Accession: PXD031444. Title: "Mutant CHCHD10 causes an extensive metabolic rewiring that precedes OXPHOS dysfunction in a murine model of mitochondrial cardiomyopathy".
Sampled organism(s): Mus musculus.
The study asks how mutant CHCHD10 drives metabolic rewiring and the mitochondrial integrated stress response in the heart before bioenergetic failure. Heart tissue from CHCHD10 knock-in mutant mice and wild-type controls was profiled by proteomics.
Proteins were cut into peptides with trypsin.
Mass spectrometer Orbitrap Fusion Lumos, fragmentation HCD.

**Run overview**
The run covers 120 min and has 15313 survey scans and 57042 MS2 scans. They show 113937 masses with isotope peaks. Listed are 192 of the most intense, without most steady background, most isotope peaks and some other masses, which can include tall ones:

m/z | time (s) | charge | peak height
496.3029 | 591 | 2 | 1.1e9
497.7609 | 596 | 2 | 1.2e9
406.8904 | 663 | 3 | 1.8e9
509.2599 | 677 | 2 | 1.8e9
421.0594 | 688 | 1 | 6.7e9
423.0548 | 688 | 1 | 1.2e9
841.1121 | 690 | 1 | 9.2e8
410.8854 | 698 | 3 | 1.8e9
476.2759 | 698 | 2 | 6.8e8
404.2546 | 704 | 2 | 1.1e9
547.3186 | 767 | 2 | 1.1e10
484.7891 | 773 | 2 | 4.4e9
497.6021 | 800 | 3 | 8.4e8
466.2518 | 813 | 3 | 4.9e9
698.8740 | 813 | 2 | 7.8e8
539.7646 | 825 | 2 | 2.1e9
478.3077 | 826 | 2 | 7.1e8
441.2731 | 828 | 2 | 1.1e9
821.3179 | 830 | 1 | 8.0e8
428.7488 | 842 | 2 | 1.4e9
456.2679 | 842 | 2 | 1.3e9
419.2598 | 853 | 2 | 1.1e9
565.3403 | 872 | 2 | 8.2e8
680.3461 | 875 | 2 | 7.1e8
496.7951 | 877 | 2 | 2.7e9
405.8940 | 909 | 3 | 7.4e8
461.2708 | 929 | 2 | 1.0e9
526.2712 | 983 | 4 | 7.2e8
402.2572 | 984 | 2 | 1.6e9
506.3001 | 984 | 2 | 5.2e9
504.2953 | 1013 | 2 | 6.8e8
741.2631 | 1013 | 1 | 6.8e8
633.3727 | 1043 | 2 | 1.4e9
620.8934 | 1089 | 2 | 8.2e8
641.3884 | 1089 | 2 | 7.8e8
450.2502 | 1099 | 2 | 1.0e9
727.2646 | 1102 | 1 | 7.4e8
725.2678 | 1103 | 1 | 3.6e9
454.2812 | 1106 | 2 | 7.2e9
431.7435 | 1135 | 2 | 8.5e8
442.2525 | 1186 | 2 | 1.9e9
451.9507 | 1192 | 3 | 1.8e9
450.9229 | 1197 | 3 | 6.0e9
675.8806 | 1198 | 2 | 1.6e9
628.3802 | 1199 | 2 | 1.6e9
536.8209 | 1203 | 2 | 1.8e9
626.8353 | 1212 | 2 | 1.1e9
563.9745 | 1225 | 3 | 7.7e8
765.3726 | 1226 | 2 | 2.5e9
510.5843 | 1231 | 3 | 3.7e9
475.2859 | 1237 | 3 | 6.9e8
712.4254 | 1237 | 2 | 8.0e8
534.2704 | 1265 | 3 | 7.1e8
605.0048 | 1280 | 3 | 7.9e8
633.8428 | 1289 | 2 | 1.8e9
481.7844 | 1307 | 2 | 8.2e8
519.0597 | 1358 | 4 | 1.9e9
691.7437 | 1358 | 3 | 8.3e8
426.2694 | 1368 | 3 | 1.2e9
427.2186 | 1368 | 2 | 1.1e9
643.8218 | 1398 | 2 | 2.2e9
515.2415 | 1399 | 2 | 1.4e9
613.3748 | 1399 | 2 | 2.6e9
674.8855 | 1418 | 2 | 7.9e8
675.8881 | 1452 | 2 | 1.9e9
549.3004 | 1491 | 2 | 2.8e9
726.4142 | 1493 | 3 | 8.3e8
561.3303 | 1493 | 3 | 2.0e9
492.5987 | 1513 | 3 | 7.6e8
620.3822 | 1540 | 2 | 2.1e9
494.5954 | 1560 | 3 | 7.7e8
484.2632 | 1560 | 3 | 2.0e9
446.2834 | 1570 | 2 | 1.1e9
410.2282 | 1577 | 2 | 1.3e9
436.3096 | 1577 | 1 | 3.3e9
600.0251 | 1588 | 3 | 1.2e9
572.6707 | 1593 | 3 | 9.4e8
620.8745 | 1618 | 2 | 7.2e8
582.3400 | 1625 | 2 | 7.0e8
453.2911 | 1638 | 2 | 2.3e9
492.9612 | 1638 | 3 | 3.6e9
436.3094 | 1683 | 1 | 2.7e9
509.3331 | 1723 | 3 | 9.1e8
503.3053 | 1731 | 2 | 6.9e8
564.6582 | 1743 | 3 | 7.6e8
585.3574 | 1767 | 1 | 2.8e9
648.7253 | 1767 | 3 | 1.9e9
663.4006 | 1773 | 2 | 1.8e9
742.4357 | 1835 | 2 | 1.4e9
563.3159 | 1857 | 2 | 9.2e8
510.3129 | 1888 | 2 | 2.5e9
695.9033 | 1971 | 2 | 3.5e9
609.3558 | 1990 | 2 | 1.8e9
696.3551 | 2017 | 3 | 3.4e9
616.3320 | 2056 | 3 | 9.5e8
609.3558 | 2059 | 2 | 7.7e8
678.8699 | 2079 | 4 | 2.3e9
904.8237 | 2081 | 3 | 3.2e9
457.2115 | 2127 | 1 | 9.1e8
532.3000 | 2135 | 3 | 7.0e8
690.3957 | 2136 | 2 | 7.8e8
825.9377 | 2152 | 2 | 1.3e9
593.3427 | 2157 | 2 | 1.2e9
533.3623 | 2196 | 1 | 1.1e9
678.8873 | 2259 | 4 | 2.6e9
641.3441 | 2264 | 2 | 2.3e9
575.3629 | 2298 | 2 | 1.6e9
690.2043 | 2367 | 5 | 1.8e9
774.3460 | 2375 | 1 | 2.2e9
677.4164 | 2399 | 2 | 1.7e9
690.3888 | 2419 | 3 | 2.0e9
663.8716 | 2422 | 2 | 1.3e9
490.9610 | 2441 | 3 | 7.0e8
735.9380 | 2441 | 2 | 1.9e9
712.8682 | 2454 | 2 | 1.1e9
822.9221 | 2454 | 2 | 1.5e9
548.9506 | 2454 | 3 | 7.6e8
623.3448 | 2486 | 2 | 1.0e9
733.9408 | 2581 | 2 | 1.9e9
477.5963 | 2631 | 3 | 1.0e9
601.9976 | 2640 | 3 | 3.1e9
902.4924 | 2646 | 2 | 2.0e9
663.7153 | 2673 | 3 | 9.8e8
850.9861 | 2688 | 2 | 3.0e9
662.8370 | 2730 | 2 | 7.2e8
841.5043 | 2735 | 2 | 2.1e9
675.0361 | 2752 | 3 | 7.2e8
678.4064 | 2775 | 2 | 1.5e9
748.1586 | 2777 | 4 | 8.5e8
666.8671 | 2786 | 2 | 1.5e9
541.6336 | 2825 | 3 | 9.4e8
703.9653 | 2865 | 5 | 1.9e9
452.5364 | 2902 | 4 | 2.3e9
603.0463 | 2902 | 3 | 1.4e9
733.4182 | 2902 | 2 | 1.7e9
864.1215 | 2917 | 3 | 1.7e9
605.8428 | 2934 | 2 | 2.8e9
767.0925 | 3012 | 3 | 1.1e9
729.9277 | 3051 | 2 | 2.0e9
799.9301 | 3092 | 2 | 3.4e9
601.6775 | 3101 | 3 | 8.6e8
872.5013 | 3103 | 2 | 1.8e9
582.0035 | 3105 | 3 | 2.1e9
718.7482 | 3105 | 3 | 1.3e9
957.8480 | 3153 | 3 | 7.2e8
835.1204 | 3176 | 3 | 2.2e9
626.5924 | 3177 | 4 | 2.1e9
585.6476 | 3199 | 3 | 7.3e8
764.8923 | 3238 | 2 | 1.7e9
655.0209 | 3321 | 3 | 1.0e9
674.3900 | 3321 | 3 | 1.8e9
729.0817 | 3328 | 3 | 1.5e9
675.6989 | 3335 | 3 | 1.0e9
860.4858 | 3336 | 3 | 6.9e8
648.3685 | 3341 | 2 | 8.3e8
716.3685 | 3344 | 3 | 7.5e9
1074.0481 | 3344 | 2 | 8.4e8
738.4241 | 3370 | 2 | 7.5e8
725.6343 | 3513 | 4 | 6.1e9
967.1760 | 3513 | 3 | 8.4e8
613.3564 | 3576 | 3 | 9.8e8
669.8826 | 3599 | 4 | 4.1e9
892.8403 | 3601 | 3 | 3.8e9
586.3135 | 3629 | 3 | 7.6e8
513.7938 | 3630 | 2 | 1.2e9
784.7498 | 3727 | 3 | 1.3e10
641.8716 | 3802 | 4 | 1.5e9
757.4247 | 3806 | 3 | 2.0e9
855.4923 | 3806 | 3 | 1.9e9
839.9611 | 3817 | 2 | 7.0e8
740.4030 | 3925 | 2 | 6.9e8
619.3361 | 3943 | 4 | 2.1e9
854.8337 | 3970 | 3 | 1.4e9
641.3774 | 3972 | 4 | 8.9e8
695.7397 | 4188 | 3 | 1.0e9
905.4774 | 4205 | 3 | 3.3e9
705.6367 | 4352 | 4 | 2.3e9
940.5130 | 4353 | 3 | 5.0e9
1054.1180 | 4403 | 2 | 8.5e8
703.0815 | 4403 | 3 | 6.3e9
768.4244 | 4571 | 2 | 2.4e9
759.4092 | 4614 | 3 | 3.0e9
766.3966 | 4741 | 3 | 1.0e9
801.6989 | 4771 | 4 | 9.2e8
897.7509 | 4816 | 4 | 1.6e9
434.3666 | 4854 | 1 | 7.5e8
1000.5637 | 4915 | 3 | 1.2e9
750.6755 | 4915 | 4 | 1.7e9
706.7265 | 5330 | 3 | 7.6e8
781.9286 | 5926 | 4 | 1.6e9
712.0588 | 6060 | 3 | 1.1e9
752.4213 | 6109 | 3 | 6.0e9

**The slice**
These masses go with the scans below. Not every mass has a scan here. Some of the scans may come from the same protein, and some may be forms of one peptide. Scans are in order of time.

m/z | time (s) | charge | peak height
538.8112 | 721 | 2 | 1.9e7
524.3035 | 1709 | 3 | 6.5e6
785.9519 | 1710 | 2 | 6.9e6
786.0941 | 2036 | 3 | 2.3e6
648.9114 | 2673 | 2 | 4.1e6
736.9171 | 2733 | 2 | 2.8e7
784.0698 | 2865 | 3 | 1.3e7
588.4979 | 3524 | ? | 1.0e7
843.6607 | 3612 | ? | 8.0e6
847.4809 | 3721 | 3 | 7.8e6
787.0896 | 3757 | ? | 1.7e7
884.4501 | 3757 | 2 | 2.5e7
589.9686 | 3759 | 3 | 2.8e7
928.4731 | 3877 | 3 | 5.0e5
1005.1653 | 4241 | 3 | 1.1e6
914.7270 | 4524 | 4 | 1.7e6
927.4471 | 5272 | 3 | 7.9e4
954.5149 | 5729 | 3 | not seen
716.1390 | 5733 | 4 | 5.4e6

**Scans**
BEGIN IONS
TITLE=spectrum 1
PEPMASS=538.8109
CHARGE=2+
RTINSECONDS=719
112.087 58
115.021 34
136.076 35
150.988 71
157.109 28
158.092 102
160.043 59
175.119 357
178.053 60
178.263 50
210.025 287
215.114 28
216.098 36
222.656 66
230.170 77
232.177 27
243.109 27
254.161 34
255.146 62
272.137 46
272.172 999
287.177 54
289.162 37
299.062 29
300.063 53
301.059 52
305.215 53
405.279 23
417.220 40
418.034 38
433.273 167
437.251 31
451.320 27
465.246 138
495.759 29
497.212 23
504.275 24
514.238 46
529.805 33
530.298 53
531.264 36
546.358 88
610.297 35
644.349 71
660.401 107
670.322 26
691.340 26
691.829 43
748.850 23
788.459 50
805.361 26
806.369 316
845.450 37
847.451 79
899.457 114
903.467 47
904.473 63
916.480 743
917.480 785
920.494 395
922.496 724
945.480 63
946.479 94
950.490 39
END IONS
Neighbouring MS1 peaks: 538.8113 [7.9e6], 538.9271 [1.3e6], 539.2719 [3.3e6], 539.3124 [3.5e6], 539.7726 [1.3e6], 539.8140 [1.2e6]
Peak annotations: 175.119 -> y_1, 289.162 -> y_3, 417.220 -> y_4, 531.264 -> y_5, 644.349 -> y_6, 433.273 -> b_1, 546.358 -> b_2, 660.401 -> b_3, 788.459 -> b_4, 157.109 -> y_1-H2O, 158.092 -> y_1-NH3, 215.114 -> y_2-NH3, 272.137 -> y_3-NH3, 514.238 -> y_5-NH3, 405.279 -> a_1, 529.805 -> p-H2O 2+, 530.298 -> p-NH3 2+, 112.087 -> imm(R-NH3), 305.215 -> intact tag
Rank 1: (tmtpro)-QLNQGGR [0.98]
Source protein: Titin (Ttn, A2ASS6)

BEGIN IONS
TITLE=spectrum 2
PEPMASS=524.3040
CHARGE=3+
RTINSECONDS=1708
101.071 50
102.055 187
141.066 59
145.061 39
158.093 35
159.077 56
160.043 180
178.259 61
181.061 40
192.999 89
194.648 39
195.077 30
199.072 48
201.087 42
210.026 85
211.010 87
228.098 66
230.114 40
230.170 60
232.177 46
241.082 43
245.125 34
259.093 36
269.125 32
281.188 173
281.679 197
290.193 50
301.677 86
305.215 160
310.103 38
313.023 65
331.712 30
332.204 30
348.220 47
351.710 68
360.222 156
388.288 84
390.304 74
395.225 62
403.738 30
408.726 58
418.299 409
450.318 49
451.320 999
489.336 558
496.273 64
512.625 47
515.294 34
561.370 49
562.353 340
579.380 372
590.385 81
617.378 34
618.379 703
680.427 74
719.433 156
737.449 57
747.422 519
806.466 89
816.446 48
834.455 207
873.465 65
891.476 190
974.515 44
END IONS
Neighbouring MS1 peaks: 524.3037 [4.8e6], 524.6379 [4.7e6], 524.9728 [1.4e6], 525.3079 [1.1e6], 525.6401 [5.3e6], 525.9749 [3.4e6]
Peak annotations: 451.320 -> y_1, 579.380 -> y_2, 290.193 -> y_2 2+, 680.427 -> y_3, 737.449 -> y_4, 418.299 -> b_1, 489.336 -> b_2, 618.379 -> b_3, 747.422 -> b_4, 834.455 -> b_5, 891.476 -> b_6, 561.370 -> y_2-H2O, 562.353 -> y_2-NH3, 281.679 -> y_2-NH3 2+, 331.712 -> y_3-H2O 2+, 332.204 -> y_3-NH3 2+, 719.433 -> y_4-H2O, 360.222 -> y_4-H2O 2+, 806.466 -> y_5-H2O, 403.738 -> y_5-H2O 2+, 816.446 -> b_5-H2O, 873.465 -> b_6-H2O, 974.515 -> b_7-H2O, 390.304 -> a_1, 590.385 -> a_3, 141.066 -> int(GT-H2O), 145.061 -> int(SG), 159.077 -> int(GT), 201.087 -> int(AE), 230.114 -> int(TQ), 241.082 -> int(EE-H2O), 259.093 -> int(EE), 101.071 -> imm(Q), 102.055 -> imm(E), 305.215 -> intact tag
Rank 1: (tmtpro)-LAEESGTQK(tmtpro) [0.99]
Source protein: Titin (Ttn, A2ASS6)

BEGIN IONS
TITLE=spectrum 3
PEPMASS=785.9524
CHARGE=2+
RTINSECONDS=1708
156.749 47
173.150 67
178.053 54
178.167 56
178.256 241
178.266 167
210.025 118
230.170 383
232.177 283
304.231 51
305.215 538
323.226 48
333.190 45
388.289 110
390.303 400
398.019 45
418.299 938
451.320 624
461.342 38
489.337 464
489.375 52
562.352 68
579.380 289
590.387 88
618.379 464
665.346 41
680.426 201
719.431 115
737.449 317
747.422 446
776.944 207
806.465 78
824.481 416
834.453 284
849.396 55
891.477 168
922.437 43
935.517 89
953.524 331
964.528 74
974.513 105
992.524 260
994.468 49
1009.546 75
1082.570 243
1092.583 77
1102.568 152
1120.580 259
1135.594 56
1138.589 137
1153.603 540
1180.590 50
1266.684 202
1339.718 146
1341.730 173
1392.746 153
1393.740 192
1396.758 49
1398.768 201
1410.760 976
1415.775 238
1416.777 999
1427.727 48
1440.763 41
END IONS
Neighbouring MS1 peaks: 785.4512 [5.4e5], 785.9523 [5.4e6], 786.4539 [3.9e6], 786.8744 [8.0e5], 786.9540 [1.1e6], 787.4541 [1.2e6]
The same neutral mass as scan 2, at another charge and at about the same time. Shared peaks include that scan's b_3, b_4, b_5, b_6, y_1, y_2, y_3 and y_4.
Peak annotations: 451.320 -> y_1, 579.380 -> y_2, 680.426 -> y_3, 737.449 -> y_4, 824.481 -> y_5, 953.524 -> y_6, 1082.570 -> y_7, 1153.603 -> y_8, 418.299 -> b_1, 489.337 -> b_2, 618.379 -> b_3, 747.422 -> b_4, 834.453 -> b_5, 891.477 -> b_6, 992.524 -> b_7, 1120.580 -> b_8, 562.352 -> y_2-NH3, 719.431 -> y_4-H2O, 806.465 -> y_5-H2O, 935.517 -> y_6-H2O, 1135.594 -> y_8-H2O, 974.513 -> b_7-H2O, 1102.568 -> b_8-H2O, 390.303 -> a_1, 461.342 -> a_2, 590.387 -> a_3, 964.528 -> a_7, 1092.583 -> a_8, 776.944 -> p-H2O 2+, 305.215 -> intact tag
Rank 1: (tmtpro)-LAEESGTQK(tmtpro) [0.99]
Source protein: Titin (Ttn, A2ASS6)

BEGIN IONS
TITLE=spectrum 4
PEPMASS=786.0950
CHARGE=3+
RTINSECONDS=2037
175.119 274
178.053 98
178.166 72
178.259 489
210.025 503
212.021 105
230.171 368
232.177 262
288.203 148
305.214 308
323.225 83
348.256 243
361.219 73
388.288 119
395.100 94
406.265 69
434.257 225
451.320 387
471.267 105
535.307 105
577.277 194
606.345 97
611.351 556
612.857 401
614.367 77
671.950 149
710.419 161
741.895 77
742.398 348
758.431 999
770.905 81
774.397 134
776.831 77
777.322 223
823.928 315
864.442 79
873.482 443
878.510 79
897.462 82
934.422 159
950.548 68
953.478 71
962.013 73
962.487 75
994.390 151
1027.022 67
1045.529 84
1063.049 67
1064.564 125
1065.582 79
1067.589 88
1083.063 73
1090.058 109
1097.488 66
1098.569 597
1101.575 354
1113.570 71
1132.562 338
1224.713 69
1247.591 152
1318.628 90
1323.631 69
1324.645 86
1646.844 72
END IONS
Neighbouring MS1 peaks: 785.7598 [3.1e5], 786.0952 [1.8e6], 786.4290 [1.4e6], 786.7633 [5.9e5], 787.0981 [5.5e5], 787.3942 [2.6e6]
Peak annotations: 451.320 -> y_1, 611.351 -> y_2, 710.419 -> y_3, 873.482 -> y_4, 1045.529 -> y_6, 1132.562 -> y_7, 1247.591 -> y_8, 1318.628 -> y_9, 962.013 -> y_12 2+, 434.257 -> b_1, 535.307 -> b_2, 606.345 -> b_3, 1224.713 -> b_6, 612.857 -> b_6 2+, 742.398 -> b_9 2+, 1646.844 -> b_10, 823.928 -> b_10 2+, 953.478 -> b_12 2+, 406.265 -> a_1, 305.214 -> intact tag
Rank 1: (tmtpro)-ETAK(tmtpro)ADSGDYVC(cam)K(tmtpro) [0.99]
Source protein: Titin (Ttn, A2ASS6)

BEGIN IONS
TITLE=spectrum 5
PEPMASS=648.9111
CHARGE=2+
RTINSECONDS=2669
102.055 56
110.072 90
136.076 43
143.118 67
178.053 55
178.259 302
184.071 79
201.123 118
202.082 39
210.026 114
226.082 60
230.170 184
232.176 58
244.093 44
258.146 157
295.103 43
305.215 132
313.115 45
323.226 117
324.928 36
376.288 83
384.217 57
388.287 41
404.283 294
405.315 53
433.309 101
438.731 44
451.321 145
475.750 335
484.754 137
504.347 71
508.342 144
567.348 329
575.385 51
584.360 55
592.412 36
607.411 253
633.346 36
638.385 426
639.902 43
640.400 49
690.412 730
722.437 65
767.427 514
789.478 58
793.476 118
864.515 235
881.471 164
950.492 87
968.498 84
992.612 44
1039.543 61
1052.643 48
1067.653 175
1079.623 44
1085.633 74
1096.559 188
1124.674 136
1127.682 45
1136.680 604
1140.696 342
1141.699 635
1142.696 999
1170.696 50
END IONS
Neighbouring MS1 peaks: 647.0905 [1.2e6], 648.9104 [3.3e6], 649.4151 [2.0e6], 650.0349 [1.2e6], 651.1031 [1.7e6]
Peak annotations: 451.321 -> y_1, 508.342 -> y_2, 722.437 -> y_4, 793.476 -> y_5, 864.515 -> y_6, 504.347 -> b_2, 575.385 -> b_3, 789.478 -> b_5, 433.309 -> y_1-H2O, 405.315 -> a_1, 639.902 -> p-H2O 2+, 640.400 -> p-NH3 2+, 305.215 -> intact tag
Rank 1: K(tmtpro)AAVDGK(tmtpro) [0.35]; or K(tmtpro)AADVGK(tmtpro) [0.25]; or (tmtpro)-KAAVDGK(tmtpro) [0.05]
Source protein: Titin (Ttn, A2ASS6) (or a close relative), if the peptide is right

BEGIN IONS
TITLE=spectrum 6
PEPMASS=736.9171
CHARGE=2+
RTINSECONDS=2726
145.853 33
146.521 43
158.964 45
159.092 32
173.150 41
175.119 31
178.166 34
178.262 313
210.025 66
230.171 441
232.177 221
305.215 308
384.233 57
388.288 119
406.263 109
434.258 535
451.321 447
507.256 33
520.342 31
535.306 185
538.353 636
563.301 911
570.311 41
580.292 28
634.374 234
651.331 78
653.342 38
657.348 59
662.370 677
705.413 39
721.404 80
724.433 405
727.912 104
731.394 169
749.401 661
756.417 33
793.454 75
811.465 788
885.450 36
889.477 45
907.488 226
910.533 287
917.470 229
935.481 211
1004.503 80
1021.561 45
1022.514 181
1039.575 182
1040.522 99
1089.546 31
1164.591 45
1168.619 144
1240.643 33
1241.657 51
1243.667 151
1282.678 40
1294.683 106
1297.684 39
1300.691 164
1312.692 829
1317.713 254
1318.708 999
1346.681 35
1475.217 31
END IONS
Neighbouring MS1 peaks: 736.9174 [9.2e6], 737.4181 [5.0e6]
Peak annotations: 451.321 -> y_1, 538.353 -> y_2, 724.433 -> y_3, 811.465 -> y_4, 910.533 -> y_5, 1039.575 -> y_6, 434.258 -> b_1, 563.301 -> b_2, 662.370 -> b_3, 749.401 -> b_4, 935.481 -> b_5, 1022.514 -> b_6, 520.342 -> y_2-H2O, 793.454 -> y_4-H2O, 1021.561 -> y_6-H2O, 731.394 -> b_4-H2O, 917.470 -> b_5-H2O, 1004.503 -> b_6-H2O, 406.263 -> a_1, 535.306 -> a_2, 634.374 -> a_3, 721.404 -> a_4, 907.488 -> a_5, 727.912 -> p-H2O 2+, 159.092 -> imm(W), 305.215 -> intact tag
Rank 1: (tmtpro)-EEVSWSK(tmtpro) [0.99]
Source protein: Titin (Ttn, A2ASS6) (or a close relative)

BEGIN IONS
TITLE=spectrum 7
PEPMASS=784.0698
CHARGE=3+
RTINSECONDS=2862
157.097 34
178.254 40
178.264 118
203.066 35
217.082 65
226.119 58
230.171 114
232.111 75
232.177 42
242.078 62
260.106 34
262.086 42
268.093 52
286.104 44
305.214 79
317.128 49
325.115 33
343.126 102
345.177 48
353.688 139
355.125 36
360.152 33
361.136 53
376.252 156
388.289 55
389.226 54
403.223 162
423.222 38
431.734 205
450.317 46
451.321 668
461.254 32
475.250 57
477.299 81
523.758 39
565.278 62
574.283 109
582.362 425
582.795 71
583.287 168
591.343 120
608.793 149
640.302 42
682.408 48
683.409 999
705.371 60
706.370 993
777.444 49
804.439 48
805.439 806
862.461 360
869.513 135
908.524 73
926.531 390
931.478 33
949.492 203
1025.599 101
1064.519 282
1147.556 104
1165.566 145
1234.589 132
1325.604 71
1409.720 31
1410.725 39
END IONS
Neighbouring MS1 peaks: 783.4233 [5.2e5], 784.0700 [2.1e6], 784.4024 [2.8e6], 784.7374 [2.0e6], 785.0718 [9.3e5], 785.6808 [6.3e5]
Peak annotations: 451.321 -> y_1, 582.362 -> y_2, 683.409 -> y_3, 869.513 -> y_5, 926.531 -> y_6, 1025.599 -> y_7, 376.252 -> b_1, 477.299 -> b_2, 591.343 -> b_3, 706.370 -> b_4, 805.439 -> b_5, 862.461 -> b_6, 949.492 -> b_7, 1064.519 -> b_8, 1165.566 -> b_9, 1325.604 -> b_10, 908.524 -> y_6-H2O, 931.478 -> b_7-H2O, 1147.556 -> b_9-H2O, 777.444 -> a_5, 157.097 -> int(VG), 203.066 -> int(SD), 217.082 -> int(DT), 232.111 -> int(C(cam)V-CO), 260.106 -> int(C(cam)V), 262.086 -> int(TC(cam)), 317.128 -> int(C(cam)VG), 345.177 -> int(GSVT), 361.136 -> int(GSDT), 305.214 -> intact tag
Rank 1: (tmtpro)-ATNDVGSDTC(cam)VGSVTMK(tmtpro) [0.99]
Source protein: Titin (Ttn, A2ASS6)

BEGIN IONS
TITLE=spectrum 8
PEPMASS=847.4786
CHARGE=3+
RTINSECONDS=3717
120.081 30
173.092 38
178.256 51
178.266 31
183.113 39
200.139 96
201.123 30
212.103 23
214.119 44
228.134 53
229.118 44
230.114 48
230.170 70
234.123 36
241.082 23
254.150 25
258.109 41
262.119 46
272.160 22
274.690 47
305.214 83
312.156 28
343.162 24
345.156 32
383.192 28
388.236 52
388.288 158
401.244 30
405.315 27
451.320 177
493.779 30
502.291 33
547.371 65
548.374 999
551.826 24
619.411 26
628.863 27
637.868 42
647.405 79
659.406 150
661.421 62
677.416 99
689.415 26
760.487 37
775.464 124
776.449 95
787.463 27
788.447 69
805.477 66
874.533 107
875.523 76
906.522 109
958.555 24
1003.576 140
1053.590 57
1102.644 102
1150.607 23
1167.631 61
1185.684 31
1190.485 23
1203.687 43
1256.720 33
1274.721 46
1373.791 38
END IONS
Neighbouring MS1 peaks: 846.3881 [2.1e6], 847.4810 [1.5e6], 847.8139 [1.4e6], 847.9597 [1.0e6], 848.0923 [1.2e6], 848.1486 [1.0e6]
Peak annotations: 451.320 -> y_1, 548.374 -> y_2, 274.690 -> y_2 2+, 677.416 -> y_3, 805.477 -> y_4, 906.522 -> y_5, 1053.590 -> y_6, 1167.631 -> y_7, 228.134 -> b_2, 343.162 -> b_3, 775.464 -> b_4, 388.236 -> b_4 2+, 874.533 -> b_5, 1003.576 -> b_6, 502.291 -> b_6 2+, 1102.644 -> b_7, 551.826 -> b_7 2+, 1203.687 -> b_8, 1274.721 -> b_9, 637.868 -> b_9 2+, 1373.791 -> b_10, 659.406 -> y_3-H2O, 787.463 -> y_4-H2O, 788.447 -> y_4-NH3, 1150.607 -> y_7-NH3, 493.779 -> b_6-NH3 2+, 1185.684 -> b_8-H2O, 1256.720 -> b_9-H2O, 628.863 -> b_9-H2O 2+, 200.139 -> a_2, 173.092 -> int(TA), 183.113 -> int(VT-H2O), 201.123 -> int(VT), 212.103 -> int(TQ-H2O), 214.119 -> int(VN), 229.118 -> int(ID), 230.114 -> int(TQ), 234.123 -> int(NF-CO), 254.150 -> int(VTA-H2O), 258.109 -> int(QE), 262.119 -> int(NF), 272.160 -> int(VTA), 647.405 -> int(DK(tmtpro)V), 661.421 -> int(IDK(tmtpro)), 760.487 -> int(IDK(tmtpro)V), 776.449 -> int(DK(tmtpro)VE), 120.081 -> imm(F), 305.214 -> intact tag
Rank 1: NIDK(tmtpro)VEVTAVNFTQEPK(tmtpro) [0.99]
Source protein: Titin (Ttn, A2ASS6)

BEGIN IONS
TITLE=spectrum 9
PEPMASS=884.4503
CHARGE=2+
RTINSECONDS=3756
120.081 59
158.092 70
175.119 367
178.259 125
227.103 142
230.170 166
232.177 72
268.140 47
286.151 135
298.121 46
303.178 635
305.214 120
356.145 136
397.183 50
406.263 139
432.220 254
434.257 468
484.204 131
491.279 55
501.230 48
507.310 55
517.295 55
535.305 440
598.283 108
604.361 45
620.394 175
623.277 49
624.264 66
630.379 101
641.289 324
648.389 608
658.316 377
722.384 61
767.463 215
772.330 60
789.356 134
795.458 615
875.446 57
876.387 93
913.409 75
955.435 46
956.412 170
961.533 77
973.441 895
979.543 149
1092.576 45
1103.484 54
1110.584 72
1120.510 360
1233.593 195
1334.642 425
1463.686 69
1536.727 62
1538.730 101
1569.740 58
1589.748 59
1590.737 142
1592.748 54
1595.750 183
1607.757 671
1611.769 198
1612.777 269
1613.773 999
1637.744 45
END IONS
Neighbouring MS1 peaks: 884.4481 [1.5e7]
Peak annotations: 175.119 -> y_1, 303.178 -> y_2, 432.220 -> y_3, 658.316 -> y_5, 789.356 -> y_6, 876.387 -> y_7, 973.441 -> y_8, 1120.510 -> y_9, 1233.593 -> y_10, 1334.642 -> y_11, 434.257 -> b_1, 535.305 -> b_2, 648.389 -> b_3, 795.458 -> b_4, 979.543 -> b_6, 1110.584 -> b_7, 158.092 -> y_1-NH3, 286.151 -> y_2-NH3, 641.289 -> y_5-NH3, 772.330 -> y_6-NH3, 955.435 -> y_8-H2O, 956.412 -> y_8-NH3, 1103.484 -> y_9-NH3, 517.295 -> b_2-H2O, 630.379 -> b_3-H2O, 961.533 -> b_6-H2O, 1092.576 -> b_7-H2O, 406.263 -> a_1, 507.310 -> a_2, 620.394 -> a_3, 767.463 -> a_4, 875.446 -> p-H2O 2+, 227.103 -> int(PE), 356.145 -> int(PEE), 484.204 -> int(PEEQ), 120.081 -> imm(F), 305.214 -> intact tag
Rank 1: (tmtpro)-ETLFPSMPEEQR [0.99]
Source protein: Titin (Ttn, A2ASS6)

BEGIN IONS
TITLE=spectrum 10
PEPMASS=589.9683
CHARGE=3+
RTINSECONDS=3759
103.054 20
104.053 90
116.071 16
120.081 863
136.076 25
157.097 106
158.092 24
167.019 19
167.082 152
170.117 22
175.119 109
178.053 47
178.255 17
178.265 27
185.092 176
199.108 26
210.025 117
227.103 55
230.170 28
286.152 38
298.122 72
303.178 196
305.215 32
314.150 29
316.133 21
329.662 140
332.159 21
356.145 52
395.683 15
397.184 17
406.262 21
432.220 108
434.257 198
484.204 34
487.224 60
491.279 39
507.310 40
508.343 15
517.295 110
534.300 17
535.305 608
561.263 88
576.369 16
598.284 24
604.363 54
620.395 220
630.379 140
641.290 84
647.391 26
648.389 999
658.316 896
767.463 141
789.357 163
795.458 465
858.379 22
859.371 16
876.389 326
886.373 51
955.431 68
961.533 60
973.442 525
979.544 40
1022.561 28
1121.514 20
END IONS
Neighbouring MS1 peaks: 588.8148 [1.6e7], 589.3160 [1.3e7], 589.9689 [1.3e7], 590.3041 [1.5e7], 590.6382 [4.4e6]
The same neutral mass as scan 9, in a different charge state and at about the same time. The peaks in common include scan 9's b_6, y_1, y_2, y_3, y_5, y_6, y_7 and y_8.
Peak annotations: 175.119 -> y_1, 303.178 -> y_2, 432.220 -> y_3, 561.263 -> y_4, 658.316 -> y_5, 329.662 -> y_5 2+, 789.357 -> y_6, 876.389 -> y_7, 973.442 -> y_8, 487.224 -> y_8 2+, 434.257 -> b_1, 535.305 -> b_2, 648.389 -> b_3, 795.458 -> b_4, 979.544 -> b_6, 158.092 -> y_1-NH3, 286.152 -> y_2-NH3, 641.290 -> y_5-NH3, 858.379 -> y_7-H2O, 955.431 -> y_8-H2O, 517.295 -> b_2-H2O, 630.379 -> b_3-H2O, 961.533 -> b_6-H2O, 406.262 -> a_1, 507.310 -> a_2, 620.395 -> a_3, 767.463 -> a_4, 157.097 -> int(PS-CO), 167.082 -> int(PS-H2O), 185.092 -> int(PS), 199.108 -> int(PE-CO), 227.103 -> int(PE), 298.122 -> int(PSM-H2O), 314.150 -> int(FPS-H2O), 316.133 -> int(PSM), 332.159 -> int(FPS), 356.145 -> int(PEE), 484.204 -> int(PEEQ), 104.053 -> imm(M), 120.081 -> imm(F), 305.215 -> intact tag
Rank 1: (tmtpro)-ETLFPSMPEEQR [0.99]
Source protein: Titin (Ttn, A2ASS6)

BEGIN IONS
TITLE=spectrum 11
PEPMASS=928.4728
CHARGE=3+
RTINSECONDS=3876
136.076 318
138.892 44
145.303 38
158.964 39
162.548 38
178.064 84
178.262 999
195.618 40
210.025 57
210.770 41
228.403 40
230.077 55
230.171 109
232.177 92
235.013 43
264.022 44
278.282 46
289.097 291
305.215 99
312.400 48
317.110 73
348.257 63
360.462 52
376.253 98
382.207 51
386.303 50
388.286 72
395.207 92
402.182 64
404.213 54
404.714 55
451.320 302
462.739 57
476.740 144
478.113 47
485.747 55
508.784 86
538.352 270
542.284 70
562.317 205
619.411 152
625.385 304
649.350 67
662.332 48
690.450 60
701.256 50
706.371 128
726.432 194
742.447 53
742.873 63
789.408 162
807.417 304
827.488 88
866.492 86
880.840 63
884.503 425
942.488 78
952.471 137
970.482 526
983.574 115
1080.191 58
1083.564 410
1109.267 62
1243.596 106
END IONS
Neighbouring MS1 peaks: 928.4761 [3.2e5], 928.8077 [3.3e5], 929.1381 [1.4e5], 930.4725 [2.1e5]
Peak annotations: 451.320 -> y_1, 538.352 -> y_2, 625.385 -> y_3, 726.432 -> y_4, 827.488 -> y_5, 884.503 -> y_6, 983.574 -> y_7, 376.253 -> b_1, 562.317 -> b_3, 649.350 -> b_4, 706.371 -> b_5, 807.417 -> b_6, 970.482 -> b_7, 1083.564 -> b_8, 1243.596 -> b_9, 866.492 -> y_6-H2O, 789.408 -> b_6-H2O, 952.471 -> b_7-H2O, 348.257 -> a_1, 942.488 -> a_7, 230.077 -> int(ND), 289.097 -> int(C(cam)Q), 317.110 -> int(SND), 402.182 -> int(IC(cam)Q), 136.076 -> imm(Y), 305.215 -> intact tag
Rank 1: (tmtpro)-AADSGTYIC(cam)QLSNDVGTTSSK(tmtpro) [0.99]
Source protein: Titin (Ttn, A2ASS6)

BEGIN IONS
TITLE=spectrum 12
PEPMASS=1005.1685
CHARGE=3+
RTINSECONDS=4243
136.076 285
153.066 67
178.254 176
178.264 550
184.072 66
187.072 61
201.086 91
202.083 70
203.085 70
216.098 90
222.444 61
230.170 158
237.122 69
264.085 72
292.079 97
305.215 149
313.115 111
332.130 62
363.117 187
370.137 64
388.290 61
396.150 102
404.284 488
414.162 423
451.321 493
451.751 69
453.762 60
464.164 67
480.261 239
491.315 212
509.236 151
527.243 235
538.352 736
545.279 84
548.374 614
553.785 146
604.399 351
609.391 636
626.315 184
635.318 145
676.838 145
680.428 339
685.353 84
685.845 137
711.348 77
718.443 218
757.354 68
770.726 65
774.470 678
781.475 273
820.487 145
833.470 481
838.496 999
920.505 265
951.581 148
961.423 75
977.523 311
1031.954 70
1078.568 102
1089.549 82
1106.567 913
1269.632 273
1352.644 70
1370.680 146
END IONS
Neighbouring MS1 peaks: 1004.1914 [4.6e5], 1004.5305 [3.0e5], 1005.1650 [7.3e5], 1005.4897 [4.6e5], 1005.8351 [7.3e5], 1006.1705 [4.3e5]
Peak annotations: 451.321 -> y_1, 538.352 -> y_2, 609.391 -> y_3, 680.428 -> y_4, 781.475 -> y_5, 838.496 -> y_6, 951.581 -> y_7, 404.284 -> b_1, 491.315 -> b_2, 604.399 -> b_3, 718.443 -> b_4, 833.470 -> b_5, 920.505 -> b_6, 977.523 -> b_7, 1106.567 -> b_8, 1269.632 -> b_9, 1370.680 -> b_10, 820.487 -> y_6-H2O, 1089.549 -> b_8-NH3, 1078.568 -> a_8, 184.072 -> int(NS-H2O), 187.072 -> int(GE), 201.086 -> int(AE), 202.083 -> int(NS), 203.085 -> int(MA), 264.085 -> int(C(cam)M-CO), 292.079 -> int(C(cam)M), 332.130 -> int(MAE), 363.117 -> int(C(cam)MA), 464.164 -> int(TC(cam)MA), 136.076 -> imm(Y), 305.215 -> intact tag
Rank 1: (tmtpro)-VSINDSGEYTC(cam)MAENSIGTAASK(tmtpro) [0.99]
Source protein: Titin (Ttn, A2ASS6)

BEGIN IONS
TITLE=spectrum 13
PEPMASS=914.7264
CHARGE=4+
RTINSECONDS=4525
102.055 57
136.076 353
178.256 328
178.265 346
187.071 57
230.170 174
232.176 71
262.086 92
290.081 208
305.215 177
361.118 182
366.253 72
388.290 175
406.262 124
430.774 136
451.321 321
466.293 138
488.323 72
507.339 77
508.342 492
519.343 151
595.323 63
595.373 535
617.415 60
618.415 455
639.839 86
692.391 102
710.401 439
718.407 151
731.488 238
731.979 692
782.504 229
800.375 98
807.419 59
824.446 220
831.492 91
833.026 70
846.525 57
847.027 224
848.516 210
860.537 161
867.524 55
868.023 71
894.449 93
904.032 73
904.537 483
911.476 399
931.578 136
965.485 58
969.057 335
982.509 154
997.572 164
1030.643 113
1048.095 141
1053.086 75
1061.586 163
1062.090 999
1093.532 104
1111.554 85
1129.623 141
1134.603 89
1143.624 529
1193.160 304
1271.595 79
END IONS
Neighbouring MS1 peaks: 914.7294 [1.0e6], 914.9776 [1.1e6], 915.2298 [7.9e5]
Peak annotations: 451.321 -> y_1, 508.342 -> y_2, 595.373 -> y_3, 710.401 -> y_4, 824.446 -> y_5, 911.476 -> y_6, 982.509 -> y_7, 1111.554 -> y_8, 1271.595 -> y_9, 406.262 -> b_1, 519.343 -> b_2, 618.415 -> b_3, 860.537 -> b_5, 931.578 -> b_6, 1030.643 -> b_7, 731.979 -> b_8 2+, 782.504 -> b_9 2+, 847.027 -> b_10 2+, 904.537 -> b_11 2+, 969.057 -> b_12 2+, 997.572 -> b_13 2+, 1062.090 -> b_14 2+, 1143.624 -> b_15 2+, 1193.160 -> b_16 2+, 692.391 -> y_4-H2O, 807.419 -> y_5-NH3, 894.449 -> y_6-NH3, 965.485 -> y_7-NH3, 1053.086 -> b_14-H2O 2+, 187.071 -> int(EG), 262.086 -> int(C(cam)E-CO), 290.081 -> int(C(cam)E), 361.118 -> int(C(cam)EA), 102.055 -> imm(E), 136.076 -> imm(Y), 305.215 -> intact tag
Rank 1: (tmtpro)-TLVIEAVK(tmtpro)TEDEGEYVC(cam)EASNDSGK(tmtpro) [0.99]
Source protein: Titin (Ttn, A2ASS6)

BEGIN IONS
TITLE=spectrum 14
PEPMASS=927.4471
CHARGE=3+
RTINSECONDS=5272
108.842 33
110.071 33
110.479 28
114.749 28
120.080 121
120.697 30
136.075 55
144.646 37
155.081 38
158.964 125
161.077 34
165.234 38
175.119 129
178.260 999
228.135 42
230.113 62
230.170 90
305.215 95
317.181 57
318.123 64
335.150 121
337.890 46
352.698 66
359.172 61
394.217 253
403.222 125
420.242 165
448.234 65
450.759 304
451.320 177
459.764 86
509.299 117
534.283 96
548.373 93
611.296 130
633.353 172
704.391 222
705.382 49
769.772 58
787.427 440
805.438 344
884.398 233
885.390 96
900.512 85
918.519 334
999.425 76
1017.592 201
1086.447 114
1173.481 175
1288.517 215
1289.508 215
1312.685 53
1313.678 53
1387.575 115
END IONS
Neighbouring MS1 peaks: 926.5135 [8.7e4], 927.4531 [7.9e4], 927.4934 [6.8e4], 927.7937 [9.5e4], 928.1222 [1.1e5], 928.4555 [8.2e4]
Peak annotations: 175.119 -> y_1, 335.150 -> y_2, 448.234 -> y_3, 611.296 -> y_4, 884.398 -> y_7, 999.425 -> y_8, 1086.447 -> y_9, 1173.481 -> y_10, 1288.517 -> y_11, 1387.575 -> y_12, 420.242 -> b_1, 534.283 -> b_2, 633.353 -> b_3, 704.391 -> b_4, 805.438 -> b_5, 918.519 -> b_6, 1017.592 -> b_7, 318.123 -> y_2-NH3, 787.427 -> b_5-H2O, 900.512 -> b_6-H2O, 228.135 -> int(QV), 230.113 -> int(TQ), 120.080 -> imm(F), 136.075 -> imm(Y), 305.215 -> intact tag
Rank 1: (tmtpro)-N(deam)NVATLVFTQVDSSDSGEYIC(cam)R [0.85]
Source protein: Titin (Ttn, A2ASS6)

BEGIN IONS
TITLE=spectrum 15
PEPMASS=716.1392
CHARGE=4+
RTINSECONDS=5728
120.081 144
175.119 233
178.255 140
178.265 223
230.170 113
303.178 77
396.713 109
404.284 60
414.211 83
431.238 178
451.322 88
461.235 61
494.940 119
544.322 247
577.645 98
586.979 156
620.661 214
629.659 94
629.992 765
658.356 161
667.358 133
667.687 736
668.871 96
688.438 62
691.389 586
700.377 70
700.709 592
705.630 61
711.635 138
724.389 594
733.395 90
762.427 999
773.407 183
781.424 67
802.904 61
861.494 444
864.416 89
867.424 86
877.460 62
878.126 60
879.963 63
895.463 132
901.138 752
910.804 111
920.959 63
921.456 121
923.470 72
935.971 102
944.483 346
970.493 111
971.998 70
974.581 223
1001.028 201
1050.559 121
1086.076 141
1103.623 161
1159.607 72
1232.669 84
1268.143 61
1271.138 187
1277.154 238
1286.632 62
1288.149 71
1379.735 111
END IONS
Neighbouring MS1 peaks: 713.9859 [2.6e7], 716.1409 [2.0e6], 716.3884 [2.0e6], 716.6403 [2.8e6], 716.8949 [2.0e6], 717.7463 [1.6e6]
Peak annotations: 175.119 -> y_1, 303.178 -> y_2, 431.238 -> y_3, 544.322 -> y_4, 691.389 -> y_5, 762.427 -> y_6, 861.494 -> y_7, 974.581 -> y_8, 1103.623 -> y_9, 1232.669 -> y_10, 1379.735 -> y_11, 396.713 -> b_4 2+, 921.456 -> b_5, 461.235 -> b_5 2+, 494.940 -> b_7 3+, 879.963 -> b_9 2+, 586.979 -> b_9 3+, 944.483 -> b_10 2+, 629.992 -> b_10 3+, 1001.028 -> b_11 2+, 667.687 -> b_11 3+, 1050.559 -> b_12 2+, 700.709 -> b_12 3+, 1086.076 -> b_13 2+, 724.389 -> b_13 3+, 1159.607 -> b_14 2+, 773.407 -> b_14 3+, 414.211 -> y_3-NH3, 668.871 -> b_6-NH3 2+, 733.395 -> b_7-NH3 2+, 935.971 -> b_10-NH3 2+, 711.635 -> p-H2O 4+, 120.081 -> imm(F)
Rank 1: (tmtpro)-SERDEK(tmtpro)EFEELVAFIQQR [0.99]
Source protein: Titin (Ttn, A2ASS6)

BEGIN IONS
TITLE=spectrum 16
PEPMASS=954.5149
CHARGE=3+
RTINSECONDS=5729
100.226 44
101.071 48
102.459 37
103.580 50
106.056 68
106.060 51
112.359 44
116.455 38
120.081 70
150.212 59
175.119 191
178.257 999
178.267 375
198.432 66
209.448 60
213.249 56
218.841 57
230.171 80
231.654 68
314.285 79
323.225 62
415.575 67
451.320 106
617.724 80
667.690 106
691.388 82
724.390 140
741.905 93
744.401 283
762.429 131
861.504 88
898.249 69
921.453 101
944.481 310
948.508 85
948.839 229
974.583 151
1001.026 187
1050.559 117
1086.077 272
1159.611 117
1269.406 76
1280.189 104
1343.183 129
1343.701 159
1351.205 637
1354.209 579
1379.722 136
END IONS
Same neutral mass as scan 15, at another charge and at about the same time. Shared peaks include that scan's b_13 2+, b_14 2+, y_1, y_5, y_6, y_7, y_8 and y_11.
Peak annotations: 175.119 -> y_1, 691.388 -> y_5, 762.429 -> y_6, 861.504 -> y_7, 974.583 -> y_8, 1379.722 -> y_11, 921.453 -> b_5, 741.905 -> b_7 2+, 944.481 -> b_10 2+, 1001.026 -> b_11 2+, 1050.559 -> b_12 2+, 1086.077 -> b_13 2+, 1159.611 -> b_14 2+, 1280.189 -> b_16 2+, 948.508 -> p-H2O 3+, 948.839 -> p-NH3 3+, 101.071 -> imm(Q), 120.081 -> imm(F)
Rank 1: (tmtpro)-SERDEK(tmtpro)EFEELVAFIQQR [0.99]
Source protein: Titin (Ttn, A2ASS6)

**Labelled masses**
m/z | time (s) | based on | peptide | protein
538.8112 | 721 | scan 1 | (tmtpro)-QLNQGGR | Ttn
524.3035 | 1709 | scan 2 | (tmtpro)-LAEESGTQK(tmtpro) | Ttn
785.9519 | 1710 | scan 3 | (tmtpro)-LAEESGTQK(tmtpro) | Ttn
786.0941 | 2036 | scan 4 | (tmtpro)-ETAK(tmtpro)ADSGDYVC(cam)K(tmtpro) | Ttn
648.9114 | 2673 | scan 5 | K(tmtpro)AAVDGK(tmtpro) (only a guess) | Ttn (or a close relative), if the peptide is right
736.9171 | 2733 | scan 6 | (tmtpro)-EEVSWSK(tmtpro) | Ttn (or a close relative)
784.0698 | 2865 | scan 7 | (tmtpro)-ATNDVGSDTC(cam)VGSVTMK(tmtpro) | Ttn
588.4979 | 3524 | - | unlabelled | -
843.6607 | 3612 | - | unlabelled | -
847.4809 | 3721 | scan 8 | NIDK(tmtpro)VEVTAVNFTQEPK(tmtpro) | Ttn
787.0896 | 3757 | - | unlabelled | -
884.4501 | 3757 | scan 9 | (tmtpro)-ETLFPSMPEEQR | Ttn
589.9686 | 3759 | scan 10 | (tmtpro)-ETLFPSMPEEQR | Ttn
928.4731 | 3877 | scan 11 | (tmtpro)-AADSGTYIC(cam)QLSNDVGTTSSK(tmtpro) | Ttn
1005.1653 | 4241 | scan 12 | (tmtpro)-VSINDSGEYTC(cam)MAENSIGTAASK(tmtpro) | Ttn
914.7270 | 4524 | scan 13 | (tmtpro)-TLVIEAVK(tmtpro)TEDEGEYVC(cam)EASNDSGK(tmtpro) | Ttn
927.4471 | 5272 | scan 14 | (tmtpro)-N(deam)NVATLVFTQVDSSDSGEYIC(cam)R | Ttn
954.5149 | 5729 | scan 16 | (tmtpro)-SERDEK(tmtpro)EFEELVAFIQQR | Ttn
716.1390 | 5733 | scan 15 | (tmtpro)-SERDEK(tmtpro)EFEELVAFIQQR | Ttn

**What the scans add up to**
- Scans 1, 2, 3, 4, 6, 7, 8, 9, 10, 11, 12, 13, 14, 15 and 16: 12 peptides of Titin (Ttn, A2ASS6). These scans cover residues 4045-4056, 4085-4101, 4197-4203, 4224-4232, 4305-4329, 5720-5740, 7029-7051, 8361-8377, 8901-8922, 9295-9307, 9382-9388 and 9520-9537 of its 35213 residues. 1 of the peptides could also come from a close relative. Scan 5 may belong here too.